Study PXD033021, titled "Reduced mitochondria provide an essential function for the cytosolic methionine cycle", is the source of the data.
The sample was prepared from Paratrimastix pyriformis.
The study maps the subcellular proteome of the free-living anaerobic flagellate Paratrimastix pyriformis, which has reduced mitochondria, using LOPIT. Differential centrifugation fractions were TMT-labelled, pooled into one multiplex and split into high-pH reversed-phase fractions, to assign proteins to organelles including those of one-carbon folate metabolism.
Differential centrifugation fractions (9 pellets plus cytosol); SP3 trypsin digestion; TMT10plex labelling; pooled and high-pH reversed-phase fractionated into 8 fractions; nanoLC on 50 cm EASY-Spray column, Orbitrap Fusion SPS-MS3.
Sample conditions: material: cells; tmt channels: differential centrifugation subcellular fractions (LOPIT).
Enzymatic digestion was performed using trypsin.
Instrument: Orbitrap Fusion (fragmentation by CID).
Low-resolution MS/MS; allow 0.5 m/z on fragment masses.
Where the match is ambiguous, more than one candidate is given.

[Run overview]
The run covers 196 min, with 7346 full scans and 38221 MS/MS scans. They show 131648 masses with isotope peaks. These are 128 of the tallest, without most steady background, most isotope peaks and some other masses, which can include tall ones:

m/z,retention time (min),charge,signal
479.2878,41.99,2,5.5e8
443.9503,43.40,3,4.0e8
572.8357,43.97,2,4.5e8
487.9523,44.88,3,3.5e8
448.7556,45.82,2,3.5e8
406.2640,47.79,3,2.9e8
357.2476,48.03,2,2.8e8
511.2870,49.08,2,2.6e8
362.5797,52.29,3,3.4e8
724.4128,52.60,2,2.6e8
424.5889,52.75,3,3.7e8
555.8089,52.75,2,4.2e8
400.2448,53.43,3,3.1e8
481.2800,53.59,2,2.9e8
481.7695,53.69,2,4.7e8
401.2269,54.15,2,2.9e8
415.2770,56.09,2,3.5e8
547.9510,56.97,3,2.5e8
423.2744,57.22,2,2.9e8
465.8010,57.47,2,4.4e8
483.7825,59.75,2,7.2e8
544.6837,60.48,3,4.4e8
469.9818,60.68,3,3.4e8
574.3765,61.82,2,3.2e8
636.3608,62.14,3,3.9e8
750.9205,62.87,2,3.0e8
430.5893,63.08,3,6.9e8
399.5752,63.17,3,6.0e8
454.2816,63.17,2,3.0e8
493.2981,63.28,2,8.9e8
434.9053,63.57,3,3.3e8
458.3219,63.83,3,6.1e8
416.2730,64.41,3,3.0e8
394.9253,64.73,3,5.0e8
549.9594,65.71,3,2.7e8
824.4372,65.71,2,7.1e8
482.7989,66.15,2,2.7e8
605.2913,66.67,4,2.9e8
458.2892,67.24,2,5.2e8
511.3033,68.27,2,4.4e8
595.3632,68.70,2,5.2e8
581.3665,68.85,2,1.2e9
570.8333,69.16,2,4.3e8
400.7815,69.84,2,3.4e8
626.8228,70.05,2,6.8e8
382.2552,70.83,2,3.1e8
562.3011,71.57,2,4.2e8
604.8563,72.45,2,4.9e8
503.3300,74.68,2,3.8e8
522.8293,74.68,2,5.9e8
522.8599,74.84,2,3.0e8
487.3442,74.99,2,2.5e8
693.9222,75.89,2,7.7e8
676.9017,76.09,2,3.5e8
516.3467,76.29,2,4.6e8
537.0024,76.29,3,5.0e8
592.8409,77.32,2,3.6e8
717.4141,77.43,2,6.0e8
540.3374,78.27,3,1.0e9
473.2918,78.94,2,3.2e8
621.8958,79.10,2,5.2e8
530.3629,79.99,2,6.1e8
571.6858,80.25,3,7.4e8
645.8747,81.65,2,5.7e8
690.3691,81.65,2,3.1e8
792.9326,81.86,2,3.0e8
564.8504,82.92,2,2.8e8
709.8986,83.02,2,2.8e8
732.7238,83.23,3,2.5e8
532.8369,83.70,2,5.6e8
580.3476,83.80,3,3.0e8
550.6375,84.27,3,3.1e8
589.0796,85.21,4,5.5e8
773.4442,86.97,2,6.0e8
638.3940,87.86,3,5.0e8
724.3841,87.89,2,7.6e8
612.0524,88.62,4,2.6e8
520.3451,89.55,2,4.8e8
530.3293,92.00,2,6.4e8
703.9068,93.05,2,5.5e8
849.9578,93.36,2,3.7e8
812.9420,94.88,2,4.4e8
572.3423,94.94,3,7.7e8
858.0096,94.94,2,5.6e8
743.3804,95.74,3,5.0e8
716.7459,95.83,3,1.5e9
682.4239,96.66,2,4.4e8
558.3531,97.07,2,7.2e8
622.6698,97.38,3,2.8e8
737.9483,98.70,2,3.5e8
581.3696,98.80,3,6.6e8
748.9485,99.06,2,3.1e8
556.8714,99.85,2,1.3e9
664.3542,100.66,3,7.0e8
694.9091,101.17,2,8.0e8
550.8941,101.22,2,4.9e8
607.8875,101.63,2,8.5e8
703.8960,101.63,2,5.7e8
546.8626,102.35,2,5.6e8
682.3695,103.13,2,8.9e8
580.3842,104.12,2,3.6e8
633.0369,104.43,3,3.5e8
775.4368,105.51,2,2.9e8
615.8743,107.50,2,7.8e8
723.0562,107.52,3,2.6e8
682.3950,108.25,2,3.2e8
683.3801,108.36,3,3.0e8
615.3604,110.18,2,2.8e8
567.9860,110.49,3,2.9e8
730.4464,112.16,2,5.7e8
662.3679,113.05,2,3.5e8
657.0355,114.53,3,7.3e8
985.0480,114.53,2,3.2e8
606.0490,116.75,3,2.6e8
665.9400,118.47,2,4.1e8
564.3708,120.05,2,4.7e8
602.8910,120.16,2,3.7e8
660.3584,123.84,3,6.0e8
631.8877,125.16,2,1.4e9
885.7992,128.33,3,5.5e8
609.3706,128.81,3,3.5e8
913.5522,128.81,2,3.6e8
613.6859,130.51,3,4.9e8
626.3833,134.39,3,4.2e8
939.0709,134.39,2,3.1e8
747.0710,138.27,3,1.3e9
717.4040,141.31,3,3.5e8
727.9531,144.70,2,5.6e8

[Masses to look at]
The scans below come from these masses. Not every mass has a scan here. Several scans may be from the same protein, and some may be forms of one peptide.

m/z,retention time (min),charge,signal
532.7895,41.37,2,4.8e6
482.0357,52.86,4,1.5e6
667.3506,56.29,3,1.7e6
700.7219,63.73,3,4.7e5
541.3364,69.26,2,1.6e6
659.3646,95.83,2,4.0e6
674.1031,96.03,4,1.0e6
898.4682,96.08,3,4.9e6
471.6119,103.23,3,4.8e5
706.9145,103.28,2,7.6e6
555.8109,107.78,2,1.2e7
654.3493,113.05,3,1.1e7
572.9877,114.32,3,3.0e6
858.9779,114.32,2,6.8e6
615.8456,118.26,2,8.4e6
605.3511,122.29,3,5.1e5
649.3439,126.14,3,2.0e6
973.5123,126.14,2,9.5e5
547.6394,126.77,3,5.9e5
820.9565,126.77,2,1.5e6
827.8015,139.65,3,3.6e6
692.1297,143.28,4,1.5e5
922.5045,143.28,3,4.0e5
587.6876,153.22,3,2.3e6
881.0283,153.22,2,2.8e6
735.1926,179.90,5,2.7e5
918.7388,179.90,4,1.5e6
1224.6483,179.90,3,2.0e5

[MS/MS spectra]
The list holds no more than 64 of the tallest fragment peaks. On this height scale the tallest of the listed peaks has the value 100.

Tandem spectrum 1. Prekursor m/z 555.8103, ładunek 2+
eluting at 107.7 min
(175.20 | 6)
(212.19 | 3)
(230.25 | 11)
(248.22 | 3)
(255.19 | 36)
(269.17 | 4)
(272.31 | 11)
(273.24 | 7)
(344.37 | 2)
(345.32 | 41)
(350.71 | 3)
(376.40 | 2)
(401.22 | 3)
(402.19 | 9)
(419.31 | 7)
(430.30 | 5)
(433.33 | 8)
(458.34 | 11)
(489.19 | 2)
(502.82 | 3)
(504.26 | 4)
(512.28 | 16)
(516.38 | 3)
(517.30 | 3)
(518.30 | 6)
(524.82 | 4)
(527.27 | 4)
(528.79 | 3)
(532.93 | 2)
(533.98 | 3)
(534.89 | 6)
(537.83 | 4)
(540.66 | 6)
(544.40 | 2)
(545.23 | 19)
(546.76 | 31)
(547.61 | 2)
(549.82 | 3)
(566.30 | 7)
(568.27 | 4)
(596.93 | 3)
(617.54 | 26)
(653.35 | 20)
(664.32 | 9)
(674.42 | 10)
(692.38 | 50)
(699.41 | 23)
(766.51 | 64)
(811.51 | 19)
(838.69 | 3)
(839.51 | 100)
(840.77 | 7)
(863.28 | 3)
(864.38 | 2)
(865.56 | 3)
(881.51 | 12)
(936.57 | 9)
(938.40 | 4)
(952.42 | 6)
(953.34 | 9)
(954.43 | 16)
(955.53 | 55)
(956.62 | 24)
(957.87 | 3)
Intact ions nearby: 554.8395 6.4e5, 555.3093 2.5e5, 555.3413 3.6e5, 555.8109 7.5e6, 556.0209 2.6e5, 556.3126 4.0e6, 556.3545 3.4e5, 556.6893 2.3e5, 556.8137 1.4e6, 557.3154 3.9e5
Explained peaks:
175.20 y1 +R
272.31 y2 +P
419.31 y3 +F
566.30 y4 +F
653.35 y5 +S
766.51 y6 +L
345.32 b1 +[+229.1629]-D
458.34 b2 +L
545.23 b3 +S
692.38 b4 +F
839.51 b5 +F
936.57 b6 +P
255.19 y2-NH3
401.22 y3-H2O
402.19 y3-NH3
527.27 b3-H2O
674.42 b4-H2O
430.30 a2
517.30 a3
811.51 a5
546.76 p-H2O 2+
First choice: [+229.1629]-DLSFFPR - secure, 99%

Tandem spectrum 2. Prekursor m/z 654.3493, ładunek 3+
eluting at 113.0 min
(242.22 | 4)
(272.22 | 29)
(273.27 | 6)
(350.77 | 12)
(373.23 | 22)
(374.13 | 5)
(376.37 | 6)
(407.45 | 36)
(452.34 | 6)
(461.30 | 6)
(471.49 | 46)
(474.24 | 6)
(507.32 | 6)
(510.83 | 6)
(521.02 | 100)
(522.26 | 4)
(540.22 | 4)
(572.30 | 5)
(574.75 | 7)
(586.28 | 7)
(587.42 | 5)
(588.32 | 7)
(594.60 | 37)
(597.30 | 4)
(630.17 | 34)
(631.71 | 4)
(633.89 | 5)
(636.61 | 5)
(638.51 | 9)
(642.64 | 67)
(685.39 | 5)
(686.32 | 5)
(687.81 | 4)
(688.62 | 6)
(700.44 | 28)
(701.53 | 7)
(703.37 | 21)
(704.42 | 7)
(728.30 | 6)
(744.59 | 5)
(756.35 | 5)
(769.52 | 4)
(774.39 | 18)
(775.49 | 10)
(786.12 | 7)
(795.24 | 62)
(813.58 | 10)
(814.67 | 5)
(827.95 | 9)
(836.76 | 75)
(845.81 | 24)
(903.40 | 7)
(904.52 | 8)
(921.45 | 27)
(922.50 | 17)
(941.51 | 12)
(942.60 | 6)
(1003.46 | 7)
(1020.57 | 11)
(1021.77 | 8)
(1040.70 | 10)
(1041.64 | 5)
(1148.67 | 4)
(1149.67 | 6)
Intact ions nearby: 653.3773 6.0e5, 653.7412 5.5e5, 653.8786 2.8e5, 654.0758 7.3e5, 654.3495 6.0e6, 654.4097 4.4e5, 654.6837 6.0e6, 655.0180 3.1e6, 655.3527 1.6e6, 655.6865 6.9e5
Explained peaks:
272.22 y2 +PR
373.23 y3 +T
474.24 y4 +T
588.32 y5 +N
703.37 y6 +D
774.39 y7 +A
921.45 y8 +F
461.30 y8 2+
1020.57 y9 +V
510.83 y9 2+
1148.67 y10 +Q
574.75 y10 2+
572.30 b3 +[+229.1629]-DIN
700.44 b4 +Q
350.77 b4 2+
813.58 b5 +L
407.45 b5 2+
941.51 b6 +Q
471.49 b6 2+
1040.70 b7 +V
521.02 b7 2+
594.60 b8 2+ +F
630.17 b9 2+ +A
744.59 b11 2+ +DN
795.24 b12 2+ +T
845.81 b13 2+ +T
685.39 y6-H2O
756.35 y7-H2O
836.76 b13-H2O 2+
374.13 y3 isotope
701.53 b4 isotope
704.42 y6 isotope
775.49 y7 isotope
814.67 b5 isotope
922.50 y8 isotope
942.60 b6 isotope
1041.64 b7 isotope
First choice: [+229.1629]-DINQLQVFADNTTPR - secure, 99%

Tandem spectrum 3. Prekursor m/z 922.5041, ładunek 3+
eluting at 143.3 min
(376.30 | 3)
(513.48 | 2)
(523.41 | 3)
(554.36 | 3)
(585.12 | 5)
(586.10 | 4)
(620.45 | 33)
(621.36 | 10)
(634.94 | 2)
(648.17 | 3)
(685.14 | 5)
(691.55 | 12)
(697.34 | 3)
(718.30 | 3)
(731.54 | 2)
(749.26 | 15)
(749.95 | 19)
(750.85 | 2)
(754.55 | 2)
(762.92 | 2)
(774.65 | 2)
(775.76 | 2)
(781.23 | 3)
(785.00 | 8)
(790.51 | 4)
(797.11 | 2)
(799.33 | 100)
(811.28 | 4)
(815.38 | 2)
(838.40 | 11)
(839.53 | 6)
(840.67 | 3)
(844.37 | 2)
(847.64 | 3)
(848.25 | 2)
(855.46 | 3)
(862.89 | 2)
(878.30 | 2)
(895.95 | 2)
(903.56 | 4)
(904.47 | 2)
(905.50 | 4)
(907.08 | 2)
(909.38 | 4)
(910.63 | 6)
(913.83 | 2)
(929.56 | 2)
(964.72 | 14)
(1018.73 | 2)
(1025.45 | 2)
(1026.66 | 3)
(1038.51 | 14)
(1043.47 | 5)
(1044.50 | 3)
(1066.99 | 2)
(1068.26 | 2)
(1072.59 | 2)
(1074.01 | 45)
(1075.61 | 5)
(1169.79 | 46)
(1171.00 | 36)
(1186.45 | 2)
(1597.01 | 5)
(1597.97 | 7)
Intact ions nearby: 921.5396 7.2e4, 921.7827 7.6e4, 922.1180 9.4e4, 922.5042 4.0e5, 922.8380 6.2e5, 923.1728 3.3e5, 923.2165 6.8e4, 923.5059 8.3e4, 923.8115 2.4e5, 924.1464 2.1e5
Explained peaks:
376.30 y1 +K[+229.1629]
523.41 y2 +F
620.45 y3 +P
691.55 y4 +A
1169.79 y8
855.46 b5
1043.47 b7 +ST
685.14 b10 2+ +PVE
749.26 b11 2+ +E
1597.01 b12 +V
799.33 b12 2+
847.64 b13 2+ +P
964.72 b15 2+ +YA
1038.51 b16 2+ +F
903.56 y14-H2O 2+
838.40 y5 or b13-H2O 2+
1074.01 y17 2+ or b17 2+
621.36 y3 isotope
1044.50 b7 isotope
First choice: [+229.1629]-FELVHSTPVEEVPYAFAPFK[+229.1629] - secure, 99%

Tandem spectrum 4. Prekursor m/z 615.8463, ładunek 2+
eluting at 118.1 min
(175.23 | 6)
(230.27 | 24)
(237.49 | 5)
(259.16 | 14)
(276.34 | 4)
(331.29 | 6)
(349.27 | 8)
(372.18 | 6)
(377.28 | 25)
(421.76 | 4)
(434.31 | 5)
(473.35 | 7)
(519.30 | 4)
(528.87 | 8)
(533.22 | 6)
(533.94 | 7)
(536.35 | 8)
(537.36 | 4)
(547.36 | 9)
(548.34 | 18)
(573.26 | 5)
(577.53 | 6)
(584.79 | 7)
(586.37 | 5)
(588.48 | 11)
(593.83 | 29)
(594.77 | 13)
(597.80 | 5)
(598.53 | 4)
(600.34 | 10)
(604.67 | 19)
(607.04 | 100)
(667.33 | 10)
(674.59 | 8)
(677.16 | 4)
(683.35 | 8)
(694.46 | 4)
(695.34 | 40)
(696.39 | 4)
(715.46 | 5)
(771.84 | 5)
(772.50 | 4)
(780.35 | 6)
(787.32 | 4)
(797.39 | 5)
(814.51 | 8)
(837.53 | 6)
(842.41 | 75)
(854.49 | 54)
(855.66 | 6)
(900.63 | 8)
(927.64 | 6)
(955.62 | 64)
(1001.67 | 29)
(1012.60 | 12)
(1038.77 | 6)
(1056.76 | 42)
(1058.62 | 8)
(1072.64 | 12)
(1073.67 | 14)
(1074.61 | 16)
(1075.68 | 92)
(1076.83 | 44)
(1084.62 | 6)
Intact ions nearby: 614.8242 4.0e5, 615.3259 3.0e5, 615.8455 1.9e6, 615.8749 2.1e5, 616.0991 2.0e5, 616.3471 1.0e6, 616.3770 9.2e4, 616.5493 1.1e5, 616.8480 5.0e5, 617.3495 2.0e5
Explained peaks:
175.23 y1 +R
276.34 y2 +T
536.35 y4 +FI
683.35 y5 +F
797.39 y6 +N
854.49 y7 +G
377.28 b1 +[+229.1629]-F
434.31 b2 +G
548.34 b3 +N
695.34 b4 +F
842.41 b5 +F
955.62 b6 +I
1056.76 b7 +T
259.16 y2-NH3
372.18 y3-NH3
519.30 y4-NH3
780.35 y6-NH3
837.53 y7-NH3
349.27 a1
667.33 a4
814.51 a5
927.64 a6
607.04 p-H2O 2+
537.36 y4 isotope
696.39 b4 isotope
855.66 y7 isotope
First choice: [+229.1629]-FGNFFITR - secure, 99%

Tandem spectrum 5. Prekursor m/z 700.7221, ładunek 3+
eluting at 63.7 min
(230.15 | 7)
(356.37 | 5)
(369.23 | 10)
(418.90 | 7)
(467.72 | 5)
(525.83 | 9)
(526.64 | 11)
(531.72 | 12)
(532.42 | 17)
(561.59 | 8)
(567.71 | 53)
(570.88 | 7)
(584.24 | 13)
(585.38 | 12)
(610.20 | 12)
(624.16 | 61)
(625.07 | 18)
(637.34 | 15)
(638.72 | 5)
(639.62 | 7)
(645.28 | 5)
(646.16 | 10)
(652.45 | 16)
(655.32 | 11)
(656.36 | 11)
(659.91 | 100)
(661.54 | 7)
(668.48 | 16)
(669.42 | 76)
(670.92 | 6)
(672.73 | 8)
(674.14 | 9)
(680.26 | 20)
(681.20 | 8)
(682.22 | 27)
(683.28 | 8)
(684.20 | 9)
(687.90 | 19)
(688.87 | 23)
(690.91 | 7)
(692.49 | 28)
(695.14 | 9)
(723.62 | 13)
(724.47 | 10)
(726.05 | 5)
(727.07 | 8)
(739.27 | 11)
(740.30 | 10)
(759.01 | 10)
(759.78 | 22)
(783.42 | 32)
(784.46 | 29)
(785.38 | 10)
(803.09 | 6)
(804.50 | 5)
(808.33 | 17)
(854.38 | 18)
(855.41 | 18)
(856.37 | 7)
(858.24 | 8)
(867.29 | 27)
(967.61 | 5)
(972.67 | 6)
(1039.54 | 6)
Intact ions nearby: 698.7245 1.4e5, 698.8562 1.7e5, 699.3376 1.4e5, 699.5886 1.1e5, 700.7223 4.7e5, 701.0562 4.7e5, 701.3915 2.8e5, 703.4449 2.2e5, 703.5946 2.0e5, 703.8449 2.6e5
Explained peaks:
369.23 y3 +PPR
584.24 y5 +SQ
655.32 y6 +A
783.42 y8 +GA
854.38 y9 +A
967.61 y10 +L
668.48 b5
739.27 b6 +A
531.72 b9 2+ +PPE
567.71 b10 2+ +A
624.16 b11 2+ +L
687.90 b13 2+ +AG
723.62 b14 2+ +A
759.01 b15 2+ +A
637.34 y6-H2O
First choice: [+229.1629]-RPGGAAPPEALAGAASQPPR - secure, 99%

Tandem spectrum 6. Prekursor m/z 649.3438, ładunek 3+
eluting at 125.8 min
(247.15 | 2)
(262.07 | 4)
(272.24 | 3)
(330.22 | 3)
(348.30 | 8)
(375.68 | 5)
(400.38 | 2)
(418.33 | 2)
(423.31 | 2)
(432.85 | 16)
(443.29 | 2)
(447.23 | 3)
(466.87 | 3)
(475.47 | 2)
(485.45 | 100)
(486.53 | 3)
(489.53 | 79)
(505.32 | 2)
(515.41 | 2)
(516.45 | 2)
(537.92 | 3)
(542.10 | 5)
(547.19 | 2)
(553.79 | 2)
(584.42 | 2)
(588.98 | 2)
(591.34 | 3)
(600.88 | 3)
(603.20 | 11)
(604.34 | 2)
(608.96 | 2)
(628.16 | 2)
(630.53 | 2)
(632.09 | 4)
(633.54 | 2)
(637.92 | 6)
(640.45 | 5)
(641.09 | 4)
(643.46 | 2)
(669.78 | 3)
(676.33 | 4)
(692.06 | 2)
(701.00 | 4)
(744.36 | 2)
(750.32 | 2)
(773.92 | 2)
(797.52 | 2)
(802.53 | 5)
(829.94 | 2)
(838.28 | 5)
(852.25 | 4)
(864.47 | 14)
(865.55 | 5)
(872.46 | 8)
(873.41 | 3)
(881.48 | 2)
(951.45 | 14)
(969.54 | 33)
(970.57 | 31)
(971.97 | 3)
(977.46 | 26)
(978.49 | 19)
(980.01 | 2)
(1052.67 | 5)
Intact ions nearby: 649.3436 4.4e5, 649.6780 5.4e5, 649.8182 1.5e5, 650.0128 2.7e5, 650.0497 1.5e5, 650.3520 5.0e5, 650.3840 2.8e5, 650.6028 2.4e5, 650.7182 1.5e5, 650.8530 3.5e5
Explained peaks:
272.24 y2 +PR
676.33 y6
872.46 y8 +PV
969.54 y9 +P
485.45 y9 2+
443.29 b3 +[+229.1629]-AAA
603.20 b4 +C[+57.0215]
864.47 b6 +FN
432.85 b6 2+
977.46 b7 +L
489.53 b7 2+
537.92 b8 2+ +P
802.53 b13 2+
951.45 y9-H2O
604.34 b4 isotope
865.55 b6 isotope
873.41 y8 isotope
978.49 b7 isotope
First choice: [+229.1629]-AAAC[+57.0215]FNLPPVEFGAPR - secure, 99%

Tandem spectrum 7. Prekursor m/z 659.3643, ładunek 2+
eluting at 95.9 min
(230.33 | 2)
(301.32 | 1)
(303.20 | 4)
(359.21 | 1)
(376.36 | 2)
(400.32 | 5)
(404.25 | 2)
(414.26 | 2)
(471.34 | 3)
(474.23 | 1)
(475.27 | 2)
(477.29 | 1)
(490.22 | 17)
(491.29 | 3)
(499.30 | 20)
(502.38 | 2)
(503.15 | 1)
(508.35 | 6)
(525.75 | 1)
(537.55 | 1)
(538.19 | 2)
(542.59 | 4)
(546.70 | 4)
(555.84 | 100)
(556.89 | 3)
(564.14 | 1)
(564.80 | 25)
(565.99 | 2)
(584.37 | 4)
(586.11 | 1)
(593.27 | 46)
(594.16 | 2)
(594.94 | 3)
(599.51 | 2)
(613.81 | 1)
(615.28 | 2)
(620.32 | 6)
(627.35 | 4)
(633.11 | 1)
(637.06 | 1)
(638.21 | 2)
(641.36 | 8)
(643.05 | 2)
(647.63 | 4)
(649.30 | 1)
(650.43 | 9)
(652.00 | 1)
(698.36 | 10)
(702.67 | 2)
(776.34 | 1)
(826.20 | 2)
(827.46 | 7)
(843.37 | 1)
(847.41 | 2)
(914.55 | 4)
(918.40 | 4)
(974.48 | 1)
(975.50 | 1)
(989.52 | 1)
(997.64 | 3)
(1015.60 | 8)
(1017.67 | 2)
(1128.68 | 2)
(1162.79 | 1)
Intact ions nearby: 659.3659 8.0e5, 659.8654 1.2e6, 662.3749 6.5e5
Explained peaks:
303.20 y3 +LGN
404.25 y4 +T
491.29 y5 +S
620.32 y6 +E
847.41 y9 +AGV
918.40 y10 +A
400.32 b2 +[+229.1629]-AV
471.34 b3 +A
698.36 b6 +AGV
827.46 b7 +E
914.55 b8 +S
1015.60 b9 +T
1128.68 b10 +L
997.64 b9-H2O
650.43 p-H2O 2+
First choice: [+229.1629]-AVAAGVESTLGN - secure, 99%

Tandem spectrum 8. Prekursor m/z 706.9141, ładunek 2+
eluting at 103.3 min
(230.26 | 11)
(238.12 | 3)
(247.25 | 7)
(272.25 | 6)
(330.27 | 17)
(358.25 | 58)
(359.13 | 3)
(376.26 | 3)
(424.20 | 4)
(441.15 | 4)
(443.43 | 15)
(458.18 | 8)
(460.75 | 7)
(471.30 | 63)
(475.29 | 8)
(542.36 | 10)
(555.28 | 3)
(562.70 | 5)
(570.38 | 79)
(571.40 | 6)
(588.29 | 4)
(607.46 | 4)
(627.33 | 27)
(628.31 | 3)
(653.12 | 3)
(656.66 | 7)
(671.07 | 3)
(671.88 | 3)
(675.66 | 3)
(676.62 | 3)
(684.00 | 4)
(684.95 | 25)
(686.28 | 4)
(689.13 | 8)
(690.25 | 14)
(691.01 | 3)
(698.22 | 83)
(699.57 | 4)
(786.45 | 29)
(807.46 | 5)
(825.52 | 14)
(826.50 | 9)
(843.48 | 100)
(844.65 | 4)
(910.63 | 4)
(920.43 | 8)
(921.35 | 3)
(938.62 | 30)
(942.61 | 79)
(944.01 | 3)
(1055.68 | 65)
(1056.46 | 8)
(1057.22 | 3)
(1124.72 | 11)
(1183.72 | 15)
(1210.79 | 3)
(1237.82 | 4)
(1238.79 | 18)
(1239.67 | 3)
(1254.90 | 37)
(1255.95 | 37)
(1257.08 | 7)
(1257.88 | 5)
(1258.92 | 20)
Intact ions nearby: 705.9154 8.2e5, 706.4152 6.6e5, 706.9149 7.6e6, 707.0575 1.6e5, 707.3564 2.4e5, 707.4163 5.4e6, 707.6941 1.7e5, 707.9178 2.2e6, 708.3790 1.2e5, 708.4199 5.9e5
Explained peaks:
475.29 y3 +WNR
588.29 y4 +L
786.45 y6 +PT
843.48 y7 +G
942.61 y8 +V
1055.68 y9 +L
358.25 b1 +[+229.1629]-Q
471.30 b2 +L
570.38 b3 +V
627.33 b4 +G
825.52 b6 +PT
938.62 b7 +L
1124.72 b8 +W
1238.79 b9 +N
272.25 y2-NH3
458.18 y3-NH3
807.46 b6-H2O
330.27 a1
443.43 a2
542.36 a3
910.63 a7
1210.79 a9
698.22 p-H2O 2+
359.13 b1 isotope
628.31 b4 isotope
826.50 b6 isotope
844.65 y7 isotope
1239.67 b9 isotope
First choice: [+229.1629]-QLVGPTLWNR - secure, 99%

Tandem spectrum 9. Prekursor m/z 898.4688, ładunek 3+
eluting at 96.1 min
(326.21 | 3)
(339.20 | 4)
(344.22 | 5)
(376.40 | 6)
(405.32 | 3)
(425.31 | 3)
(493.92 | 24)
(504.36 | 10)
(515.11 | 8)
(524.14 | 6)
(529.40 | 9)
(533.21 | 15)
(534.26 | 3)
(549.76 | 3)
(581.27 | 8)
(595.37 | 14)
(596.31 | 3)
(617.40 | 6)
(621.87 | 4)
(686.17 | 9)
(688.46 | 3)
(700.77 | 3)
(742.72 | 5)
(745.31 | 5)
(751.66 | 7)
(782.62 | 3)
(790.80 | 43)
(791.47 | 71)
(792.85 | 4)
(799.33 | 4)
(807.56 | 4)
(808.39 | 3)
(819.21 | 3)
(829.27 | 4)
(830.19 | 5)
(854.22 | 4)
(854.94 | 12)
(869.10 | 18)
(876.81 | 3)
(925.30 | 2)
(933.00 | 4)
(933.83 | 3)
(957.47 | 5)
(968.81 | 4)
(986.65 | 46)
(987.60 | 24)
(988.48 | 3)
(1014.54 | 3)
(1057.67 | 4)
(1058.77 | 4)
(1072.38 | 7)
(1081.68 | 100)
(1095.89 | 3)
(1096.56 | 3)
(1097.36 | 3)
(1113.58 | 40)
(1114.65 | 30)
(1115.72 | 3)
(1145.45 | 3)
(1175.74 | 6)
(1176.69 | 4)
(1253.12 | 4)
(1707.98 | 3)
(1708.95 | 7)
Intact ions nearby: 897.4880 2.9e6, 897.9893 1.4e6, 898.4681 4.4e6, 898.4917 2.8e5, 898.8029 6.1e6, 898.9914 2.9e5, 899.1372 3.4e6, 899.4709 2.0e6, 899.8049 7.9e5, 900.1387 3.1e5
Explained peaks:
376.40 y1 +K[+229.1629]
504.36 y2 +Q
617.40 y3 +I
688.46 y4 +A
986.65 y8
493.92 y8 2+
1057.67 y9 +A
529.40 y9 2+
621.87 y12 2+ +GGA
686.17 y13 2+ +Q
790.80 y15 2+ +PI
869.10 y17 2+ +GV
933.00 y18 2+ +Q
968.81 y19 2+ +A
405.32 b3 +[+42.0106]-M[+15.9949]QS
533.21 b4 +Q
829.27 b7 +PQA
957.47 b8 +Q
1014.54 b9 +G
1113.58 b10 +V
1707.98 b17
1096.56 b10-NH3
534.26 b4 isotope
987.60 y8 isotope
1114.65 b10 isotope
First choice: [+42.0106]-M[+15.9949]QSQPQAQGVPIQGGAAPSGGAIQK[+229.1629] - secure, 99%

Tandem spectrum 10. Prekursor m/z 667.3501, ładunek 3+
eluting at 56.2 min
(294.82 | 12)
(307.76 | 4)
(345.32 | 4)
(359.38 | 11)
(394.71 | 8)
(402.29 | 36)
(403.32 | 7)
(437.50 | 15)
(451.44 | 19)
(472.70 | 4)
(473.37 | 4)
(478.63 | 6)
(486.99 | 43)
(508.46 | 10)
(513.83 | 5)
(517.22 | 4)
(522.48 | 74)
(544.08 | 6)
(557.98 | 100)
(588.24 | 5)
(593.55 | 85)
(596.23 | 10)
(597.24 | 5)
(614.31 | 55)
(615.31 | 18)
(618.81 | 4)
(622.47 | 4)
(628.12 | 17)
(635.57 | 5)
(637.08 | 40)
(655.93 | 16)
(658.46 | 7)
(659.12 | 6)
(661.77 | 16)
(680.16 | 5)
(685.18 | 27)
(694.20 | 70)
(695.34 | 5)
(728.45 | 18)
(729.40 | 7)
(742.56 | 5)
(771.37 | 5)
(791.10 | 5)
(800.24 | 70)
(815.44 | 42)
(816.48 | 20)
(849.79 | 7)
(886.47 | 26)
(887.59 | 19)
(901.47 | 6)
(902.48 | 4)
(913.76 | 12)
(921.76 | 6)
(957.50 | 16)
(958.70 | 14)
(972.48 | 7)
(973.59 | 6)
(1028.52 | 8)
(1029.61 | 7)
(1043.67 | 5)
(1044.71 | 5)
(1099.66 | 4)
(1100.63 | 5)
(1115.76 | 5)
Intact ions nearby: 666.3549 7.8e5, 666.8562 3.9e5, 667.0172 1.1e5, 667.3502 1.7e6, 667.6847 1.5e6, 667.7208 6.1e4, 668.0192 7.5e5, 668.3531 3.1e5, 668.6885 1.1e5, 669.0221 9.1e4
Explained peaks:
402.29 y3 +VQR
517.22 y4 +D
614.31 y5 +P
307.76 y5 2+
728.45 y6 +N
815.44 y7 +S
886.47 y8 +A
957.50 y9 +A
1028.52 y10 +A
1099.66 y11 +A
473.37 b2 +[+229.1629]-SR
294.82 b3 2+ +D
359.38 b4 2+ +E
394.71 b5 2+ +A
901.47 b6 +I
451.44 b6 2+
972.48 b7 +A
486.99 b7 2+
1043.67 b8 +A
522.48 b8 2+
557.98 b9 2+ +A
593.55 b10 2+ +A
637.08 b11 2+ +S
694.20 b12 2+ +N
742.56 b13 2+ +P
800.24 b14 2+ +D
913.76 b16 2+ +VQ
771.37 b5-NH3
628.12 b11-H2O 2+
661.77 p-H2O 3+
403.32 y3 isotope
615.31 y5 isotope
729.40 y6 isotope
816.48 y7 isotope
887.59 y8 isotope
902.48 b6 isotope
1029.61 y10 isotope
First choice: [+229.1629]-SRDEAIAAAASNPDVQR - secure, 99%

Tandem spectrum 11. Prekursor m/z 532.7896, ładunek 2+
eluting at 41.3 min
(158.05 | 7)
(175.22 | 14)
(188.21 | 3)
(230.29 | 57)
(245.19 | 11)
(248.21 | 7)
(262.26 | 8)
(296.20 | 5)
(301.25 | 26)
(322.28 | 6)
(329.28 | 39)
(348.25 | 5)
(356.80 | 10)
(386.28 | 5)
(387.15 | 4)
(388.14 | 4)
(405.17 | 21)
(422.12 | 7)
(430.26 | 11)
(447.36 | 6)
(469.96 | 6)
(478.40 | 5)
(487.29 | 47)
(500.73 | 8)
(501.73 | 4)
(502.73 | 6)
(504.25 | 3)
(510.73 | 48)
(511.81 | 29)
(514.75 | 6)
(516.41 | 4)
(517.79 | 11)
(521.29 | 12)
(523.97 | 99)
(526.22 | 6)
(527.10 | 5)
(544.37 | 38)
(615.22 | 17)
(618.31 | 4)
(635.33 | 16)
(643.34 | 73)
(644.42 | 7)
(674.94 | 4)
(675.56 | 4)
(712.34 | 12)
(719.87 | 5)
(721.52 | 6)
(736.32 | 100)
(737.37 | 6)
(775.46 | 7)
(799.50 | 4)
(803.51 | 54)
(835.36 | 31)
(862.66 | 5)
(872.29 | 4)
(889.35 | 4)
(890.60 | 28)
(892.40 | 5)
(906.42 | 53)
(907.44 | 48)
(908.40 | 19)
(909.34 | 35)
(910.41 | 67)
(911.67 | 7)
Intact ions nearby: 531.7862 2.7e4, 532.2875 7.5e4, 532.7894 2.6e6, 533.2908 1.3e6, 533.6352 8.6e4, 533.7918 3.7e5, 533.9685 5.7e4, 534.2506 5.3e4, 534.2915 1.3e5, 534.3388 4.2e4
Explained peaks:
175.22 y1 +R
262.26 y2 +S
422.12 y3 +C[+57.0215]
521.29 y4 +V
635.33 y5 +N
736.32 y6 +T
329.28 b1 +[+229.1629]-V
430.26 b2 +T
544.37 b3 +N
643.34 b4 +V
803.51 b5 +C[+57.0215]
890.60 b6 +S
158.05 y1-NH3
245.19 y2-NH3
405.17 y3-NH3
504.25 y4-NH3
618.31 y5-NH3
301.25 a1
516.41 a3
775.46 a5
523.97 p-H2O 2+
644.42 b4 isotope
737.37 y6 isotope
First choice: [+229.1629]-VTNVC[+57.0215]SR - secure, 99%

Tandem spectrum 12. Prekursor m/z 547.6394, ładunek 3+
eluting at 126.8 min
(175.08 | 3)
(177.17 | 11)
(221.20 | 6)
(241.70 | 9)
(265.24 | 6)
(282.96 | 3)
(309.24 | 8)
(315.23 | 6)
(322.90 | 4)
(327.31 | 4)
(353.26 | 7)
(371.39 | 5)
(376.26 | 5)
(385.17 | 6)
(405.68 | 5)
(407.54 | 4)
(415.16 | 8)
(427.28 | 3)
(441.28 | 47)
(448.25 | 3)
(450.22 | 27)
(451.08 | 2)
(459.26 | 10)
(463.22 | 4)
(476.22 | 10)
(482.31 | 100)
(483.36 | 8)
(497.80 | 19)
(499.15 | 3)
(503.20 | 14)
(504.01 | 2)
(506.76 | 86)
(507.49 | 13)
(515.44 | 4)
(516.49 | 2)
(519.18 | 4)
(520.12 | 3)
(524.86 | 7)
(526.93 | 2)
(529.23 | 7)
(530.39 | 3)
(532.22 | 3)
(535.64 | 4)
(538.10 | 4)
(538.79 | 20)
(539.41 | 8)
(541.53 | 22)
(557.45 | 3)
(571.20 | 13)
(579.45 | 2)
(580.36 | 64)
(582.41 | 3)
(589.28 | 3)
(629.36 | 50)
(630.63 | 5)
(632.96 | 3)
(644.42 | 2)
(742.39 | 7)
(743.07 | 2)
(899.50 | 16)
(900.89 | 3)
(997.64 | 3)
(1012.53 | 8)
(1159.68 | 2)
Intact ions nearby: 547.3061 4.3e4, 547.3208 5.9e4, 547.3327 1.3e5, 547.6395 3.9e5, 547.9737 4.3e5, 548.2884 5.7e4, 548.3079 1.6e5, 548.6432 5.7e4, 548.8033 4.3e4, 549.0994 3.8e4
Explained peaks:
175.08 y1 +R
385.17 y3 +PI
482.31 y4 +P
241.70 y4 2+
629.36 y5 +F
315.23 y5 2+
742.39 y6 +L
997.64 y9 +PSA
476.22 b2 +[+229.1629]-DM
644.42 b4 +AP
415.16 b6 2+ +PS
899.50 b7 +A
450.22 b7 2+
1012.53 b8 +L
506.76 b8 2+
1159.68 b9 +F
580.36 b9 2+
538.79 y10-H2O 2+
529.23 b3-H2O
405.68 b6-H2O 2+
441.28 b7-H2O 2+
497.80 b8-H2O 2+
571.20 b9-H2O 2+
448.25 a2
519.18 a3
541.53 p-H2O 3+
483.36 y4 isotope
530.39 b3-H2O isotope
First choice: [+229.1629]-DMAPPSALFPPIR - secure, 99%

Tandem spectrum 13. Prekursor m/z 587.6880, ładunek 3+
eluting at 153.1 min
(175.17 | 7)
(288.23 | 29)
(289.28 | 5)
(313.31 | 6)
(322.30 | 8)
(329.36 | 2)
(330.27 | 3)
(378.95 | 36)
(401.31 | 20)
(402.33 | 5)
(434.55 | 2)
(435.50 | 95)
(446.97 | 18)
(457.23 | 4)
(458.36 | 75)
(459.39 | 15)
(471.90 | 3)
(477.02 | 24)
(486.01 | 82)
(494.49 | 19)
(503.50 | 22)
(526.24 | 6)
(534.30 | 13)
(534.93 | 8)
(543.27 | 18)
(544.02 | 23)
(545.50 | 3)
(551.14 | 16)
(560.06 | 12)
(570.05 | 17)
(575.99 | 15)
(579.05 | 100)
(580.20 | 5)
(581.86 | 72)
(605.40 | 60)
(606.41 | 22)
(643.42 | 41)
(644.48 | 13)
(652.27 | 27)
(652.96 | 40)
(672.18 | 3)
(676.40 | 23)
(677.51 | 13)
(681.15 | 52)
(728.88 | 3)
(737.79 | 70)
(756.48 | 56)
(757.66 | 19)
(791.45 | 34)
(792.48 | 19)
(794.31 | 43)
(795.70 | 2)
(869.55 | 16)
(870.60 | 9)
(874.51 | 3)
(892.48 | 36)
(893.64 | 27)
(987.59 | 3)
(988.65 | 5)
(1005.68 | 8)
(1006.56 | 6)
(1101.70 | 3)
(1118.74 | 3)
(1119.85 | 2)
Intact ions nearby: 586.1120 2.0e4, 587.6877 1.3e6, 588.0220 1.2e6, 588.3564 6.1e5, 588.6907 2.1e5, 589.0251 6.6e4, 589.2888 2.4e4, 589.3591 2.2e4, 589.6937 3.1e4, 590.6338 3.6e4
Explained peaks:
175.17 y1 +R
288.23 y2 +I
401.31 y3 +I
458.36 y4 +G
605.40 y5 +F
676.40 y6 +A
791.45 y7 +D
892.48 y8 +T
446.97 y8 2+
1005.68 y9 +L
503.50 y9 2+
1118.74 y10 +L
560.06 y10 2+
652.96 y12 2+ +SV
329.36 b1 +[+229.1629]-V
457.23 b2 +Q
643.42 b4 +SV
756.48 b5 +L
378.95 b5 2+
869.55 b6 +L
486.01 b7 2+ +T
543.27 b8 2+ +D
579.05 b9 2+ +A
652.27 b10 2+ +F
681.15 b11 2+ +G
737.79 b12 2+ +I
794.31 b13 2+ +I
874.51 y8-H2O
987.59 y9-H2O
988.65 y9-NH3
494.49 y9-H2O 2+
1101.70 y10-NH3
526.24 b3-H2O
477.02 b7-H2O 2+
534.30 b8-H2O 2+
570.05 b9-H2O 2+
581.86 p-H2O 3+
402.33 y3 isotope
459.39 y4 isotope
606.41 y5 isotope
644.48 b4 isotope
677.51 y6 isotope
757.66 b5 isotope
792.48 y7 isotope
870.60 b6 isotope
1006.56 y9 isotope
1119.85 y10 isotope
First choice: [+229.1629]-VQSVLLTDAFGIIR - secure, 99%

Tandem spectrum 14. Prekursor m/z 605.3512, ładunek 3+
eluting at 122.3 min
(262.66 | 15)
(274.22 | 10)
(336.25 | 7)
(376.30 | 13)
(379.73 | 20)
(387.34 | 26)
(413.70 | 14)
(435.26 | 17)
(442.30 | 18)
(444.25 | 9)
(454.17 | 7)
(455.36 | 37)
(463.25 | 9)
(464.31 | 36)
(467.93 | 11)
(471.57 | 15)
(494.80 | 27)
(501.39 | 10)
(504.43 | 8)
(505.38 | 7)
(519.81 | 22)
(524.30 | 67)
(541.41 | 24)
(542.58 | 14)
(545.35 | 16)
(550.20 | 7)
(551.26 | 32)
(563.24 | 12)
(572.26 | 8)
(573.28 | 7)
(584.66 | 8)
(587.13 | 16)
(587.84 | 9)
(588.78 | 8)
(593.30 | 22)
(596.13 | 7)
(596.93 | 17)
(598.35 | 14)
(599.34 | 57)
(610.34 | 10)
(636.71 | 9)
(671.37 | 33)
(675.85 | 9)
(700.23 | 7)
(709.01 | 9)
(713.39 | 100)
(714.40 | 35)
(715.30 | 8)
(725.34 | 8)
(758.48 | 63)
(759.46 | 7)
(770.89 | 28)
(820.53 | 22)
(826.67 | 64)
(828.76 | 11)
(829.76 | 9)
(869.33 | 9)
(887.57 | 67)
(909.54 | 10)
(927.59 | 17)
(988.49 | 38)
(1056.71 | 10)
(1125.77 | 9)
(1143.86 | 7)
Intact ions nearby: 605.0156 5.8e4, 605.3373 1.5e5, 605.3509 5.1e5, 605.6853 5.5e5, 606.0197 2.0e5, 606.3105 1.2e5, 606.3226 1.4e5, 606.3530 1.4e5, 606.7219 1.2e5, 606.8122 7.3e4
Explained peaks:
274.22 y2 +VR
387.34 y3 +I
524.30 y4 +H
262.66 y4 2+
671.37 y5 +F
336.25 y5 2+
758.48 y6 +S
379.73 y6 2+
887.57 y7 +E
444.25 y7 2+
988.49 y8 +T
494.80 y8 2+
551.26 y9 2+ +L
442.30 b2 +[+229.1629]-IV
541.41 b3 +V
598.35 b4 +G
713.39 b5 +D
826.67 b6 +L
927.59 b7 +T
464.31 b7 2+
1056.71 b8 +E
572.26 b9 2+ +S
770.89 b12 2+ +FHI
820.53 b13 2+ +V
435.26 y7-H2O 2+
909.54 b7-H2O
455.36 b7-H2O 2+
519.81 b8-H2O 2+
599.34 p-H2O 3+
759.46 y6 isotope
First choice: [+229.1629]-IVVGDLTESFHIVR - secure, 99%

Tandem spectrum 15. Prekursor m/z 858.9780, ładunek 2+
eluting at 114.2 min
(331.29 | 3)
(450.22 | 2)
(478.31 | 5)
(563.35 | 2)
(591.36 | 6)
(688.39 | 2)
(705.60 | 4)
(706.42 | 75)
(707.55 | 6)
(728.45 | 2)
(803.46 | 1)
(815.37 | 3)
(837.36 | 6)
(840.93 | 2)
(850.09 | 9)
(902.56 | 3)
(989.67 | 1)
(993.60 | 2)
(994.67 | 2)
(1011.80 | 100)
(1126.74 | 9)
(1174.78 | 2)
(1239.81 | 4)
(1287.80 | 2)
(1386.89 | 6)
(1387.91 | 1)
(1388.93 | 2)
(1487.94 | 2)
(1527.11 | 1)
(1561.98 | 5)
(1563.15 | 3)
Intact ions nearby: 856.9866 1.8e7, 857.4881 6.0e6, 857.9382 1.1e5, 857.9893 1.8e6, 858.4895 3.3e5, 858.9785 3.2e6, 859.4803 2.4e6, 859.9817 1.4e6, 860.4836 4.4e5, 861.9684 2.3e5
Explained peaks:
728.45 y7
815.37 y8 +S
1011.80 y10 +PV
1126.74 y11 +D
1239.81 y12 +L
1386.89 y13 +F
331.29 b1 +[+229.1629]-T
478.31 b2 +F
591.36 b3 +L
706.42 b4 +D
902.56 b6 +PV
989.67 b7 +S
1174.78 b9 +GQ
1287.80 b10 +L
993.60 y10-H2O
850.09 p-H2O 2+
707.55 b4 isotope
1387.91 y13 isotope
First choice: [+229.1629]-TFLDPVSGQLTGPR - secure, 99%

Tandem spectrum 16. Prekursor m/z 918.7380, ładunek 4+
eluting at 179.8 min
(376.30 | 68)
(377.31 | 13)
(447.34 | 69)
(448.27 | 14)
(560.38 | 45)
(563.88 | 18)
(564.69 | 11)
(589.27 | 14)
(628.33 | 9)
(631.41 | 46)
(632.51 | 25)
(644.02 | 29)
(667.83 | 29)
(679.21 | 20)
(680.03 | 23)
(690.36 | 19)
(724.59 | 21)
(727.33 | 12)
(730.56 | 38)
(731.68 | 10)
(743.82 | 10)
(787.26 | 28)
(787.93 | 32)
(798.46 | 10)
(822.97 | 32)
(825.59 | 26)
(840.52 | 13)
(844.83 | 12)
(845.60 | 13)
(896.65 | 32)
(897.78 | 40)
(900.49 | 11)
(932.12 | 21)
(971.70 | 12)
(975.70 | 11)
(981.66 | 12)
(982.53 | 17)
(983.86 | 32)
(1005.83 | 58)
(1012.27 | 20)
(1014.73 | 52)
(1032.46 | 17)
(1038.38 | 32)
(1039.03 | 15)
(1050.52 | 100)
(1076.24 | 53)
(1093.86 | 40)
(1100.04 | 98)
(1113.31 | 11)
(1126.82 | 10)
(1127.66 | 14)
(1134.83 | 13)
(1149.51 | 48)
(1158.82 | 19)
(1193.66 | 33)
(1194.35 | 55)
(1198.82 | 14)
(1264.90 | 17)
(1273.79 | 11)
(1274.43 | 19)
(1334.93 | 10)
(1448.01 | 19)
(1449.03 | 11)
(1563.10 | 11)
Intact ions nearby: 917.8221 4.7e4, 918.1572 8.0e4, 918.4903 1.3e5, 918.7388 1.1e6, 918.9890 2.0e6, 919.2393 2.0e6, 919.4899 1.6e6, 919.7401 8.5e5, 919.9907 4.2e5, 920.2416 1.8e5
Explained peaks:
376.30 y1 +K[+229.1629]
447.34 y2 +A
560.38 y3 +I
631.41 y4 +A
730.56 y5 +V
1126.82 y9
563.88 y9 2+
644.02 y10 2+ +C[+57.0215]
822.97 y14 2+
896.65 y15 2+ +F
983.86 y17 2+ +SS
1012.27 y18 2+ +G
1113.31 y20 2+ +DS
589.27 b3 +[+229.1629]-FVL
690.36 b4 +T
971.70 b7 +PLA
1134.83 b8 +Y
1448.01 b11 +EAL
724.59 b11 2+
897.78 b15 2+
1014.73 b17 2+ +SF
1050.52 b18 2+ +A
1093.86 b19 2+ +S
1193.66 b21 2+ +EA
1273.79 b22 2+ +C[+57.0215]
932.12 b16-H2O 2+
1005.83 b17-H2O 2+
825.59 y6-H2O or b13 2+
900.49 y7 or b6
448.27 y2 isotope
632.51 y4 isotope
731.68 y5 isotope
1449.03 b11 isotope
First choice: [+229.1629]-FVLTPLAYEALDSGSSFASEAC[+57.0215]PEGIVAIAK[+229.1629] - secure, 99%

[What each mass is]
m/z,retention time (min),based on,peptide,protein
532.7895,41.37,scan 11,[+229.1629]-VTNVC[+57.0215]SR,Uncharacterized protein (A0ABQ8UA02)
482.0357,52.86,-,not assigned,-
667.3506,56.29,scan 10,[+229.1629]-SRDEAIAAAASNPDVQR,Uncharacterized protein (A0ABQ8UA02)
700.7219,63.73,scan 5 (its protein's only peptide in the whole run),[+229.1629]-RPGGAAPPEALAGAASQPPR,Protein kinase domain-containing protein (A0ABQ8UTI3) (rests on one peptide)
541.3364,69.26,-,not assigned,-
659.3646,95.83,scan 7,[+229.1629]-AVAAGVESTLGN,Uncharacterized protein (A0ABQ8UA02)
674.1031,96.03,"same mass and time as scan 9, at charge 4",[+42.0106]-M[+15.9949]QSQPQAQGVPIQGGAAPSGGAIQK[+229.1629],Uncharacterized protein (A0ABQ8UA02)
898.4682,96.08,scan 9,[+42.0106]-M[+15.9949]QSQPQAQGVPIQGGAAPSGGAIQK[+229.1629],Uncharacterized protein (A0ABQ8UA02)
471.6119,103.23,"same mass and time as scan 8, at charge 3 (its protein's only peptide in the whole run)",[+229.1629]-QLVGPTLWNR,Uncharacterized protein (A0ABQ8UNR3) (rests on one peptide)
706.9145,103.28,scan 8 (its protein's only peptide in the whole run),[+229.1629]-QLVGPTLWNR,Uncharacterized protein (A0ABQ8UNR3) (rests on one peptide)
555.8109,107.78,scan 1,[+229.1629]-DLSFFPR,Pre-mRNA-splicing factor RSE1 (A0ABQ8UH97)
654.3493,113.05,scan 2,[+229.1629]-DINQLQVFADNTTPR,Pre-mRNA-splicing factor RSE1 (A0ABQ8UH97)
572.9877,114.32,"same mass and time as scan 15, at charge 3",[+229.1629]-TFLDPVSGQLTGPR,Pre-mRNA-splicing factor RSE1 (A0ABQ8UH97)
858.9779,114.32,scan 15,[+229.1629]-TFLDPVSGQLTGPR,Pre-mRNA-splicing factor RSE1 (A0ABQ8UH97)
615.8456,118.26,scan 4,[+229.1629]-FGNFFITR,Pre-mRNA-splicing factor RSE1 (A0ABQ8UH97)
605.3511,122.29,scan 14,[+229.1629]-IVVGDLTESFHIVR,Pre-mRNA-splicing factor RSE1 (A0ABQ8UH97)
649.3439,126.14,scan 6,[+229.1629]-AAAC[+57.0215]FNLPPVEFGAPR,Pre-mRNA-splicing factor RSE1 (A0ABQ8UH97)
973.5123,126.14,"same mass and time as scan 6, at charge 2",[+229.1629]-AAAC[+57.0215]FNLPPVEFGAPR,Pre-mRNA-splicing factor RSE1 (A0ABQ8UH97)
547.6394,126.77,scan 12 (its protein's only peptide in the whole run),[+229.1629]-DMAPPSALFPPIR,Transmembrane protein (A0ABQ8US67) (rests on one peptide)
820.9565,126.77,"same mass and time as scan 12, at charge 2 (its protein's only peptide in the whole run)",[+229.1629]-DMAPPSALFPPIR,Transmembrane protein (A0ABQ8US67) (rests on one peptide)
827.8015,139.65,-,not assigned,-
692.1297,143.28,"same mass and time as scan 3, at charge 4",[+229.1629]-FELVHSTPVEEVPYAFAPFK[+229.1629],Pre-mRNA-splicing factor RSE1 (A0ABQ8UH97)
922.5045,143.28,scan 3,[+229.1629]-FELVHSTPVEEVPYAFAPFK[+229.1629],Pre-mRNA-splicing factor RSE1 (A0ABQ8UH97)
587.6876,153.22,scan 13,[+229.1629]-VQSVLLTDAFGIIR,Pre-mRNA-splicing factor RSE1 (A0ABQ8UH97)
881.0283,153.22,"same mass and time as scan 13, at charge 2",[+229.1629]-VQSVLLTDAFGIIR,Pre-mRNA-splicing factor RSE1 (A0ABQ8UH97)
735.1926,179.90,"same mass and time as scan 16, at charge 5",[+229.1629]-FVLTPLAYEALDSGSSFASEAC[+57.0215]PEGIVAIAK[+229.1629],Pre-mRNA-splicing factor RSE1 (A0ABQ8UH97)
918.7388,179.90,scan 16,[+229.1629]-FVLTPLAYEALDSGSSFASEAC[+57.0215]PEGIVAIAK[+229.1629],Pre-mRNA-splicing factor RSE1 (A0ABQ8UH97)
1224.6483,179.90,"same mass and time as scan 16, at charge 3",[+229.1629]-FVLTPLAYEALDSGSSFASEAC[+57.0215]PEGIVAIAK[+229.1629],Pre-mRNA-splicing factor RSE1 (A0ABQ8UH97)

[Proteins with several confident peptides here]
- Scans 1, 2, 3, 4, 6, 13, 14, 15 and 16: 9 peptides of Pre-mRNA-splicing factor RSE1 (PAPYR_6125, A0ABQ8UH97). These scans cover residues 52-65, 711-724, 763-793, 831-846, 914-920, 943-962, 1006-1019, 1023-1037 and 1056-1063 of its 1169 residues.
- Scans 7, 9, 10 and 11: 4 peptides of Uncharacterized protein (PAPYR_11832, A0ABQ8UA02). These scans cover residues 1-25, 45-51, 272-288 and 310-321 of its 329 residues.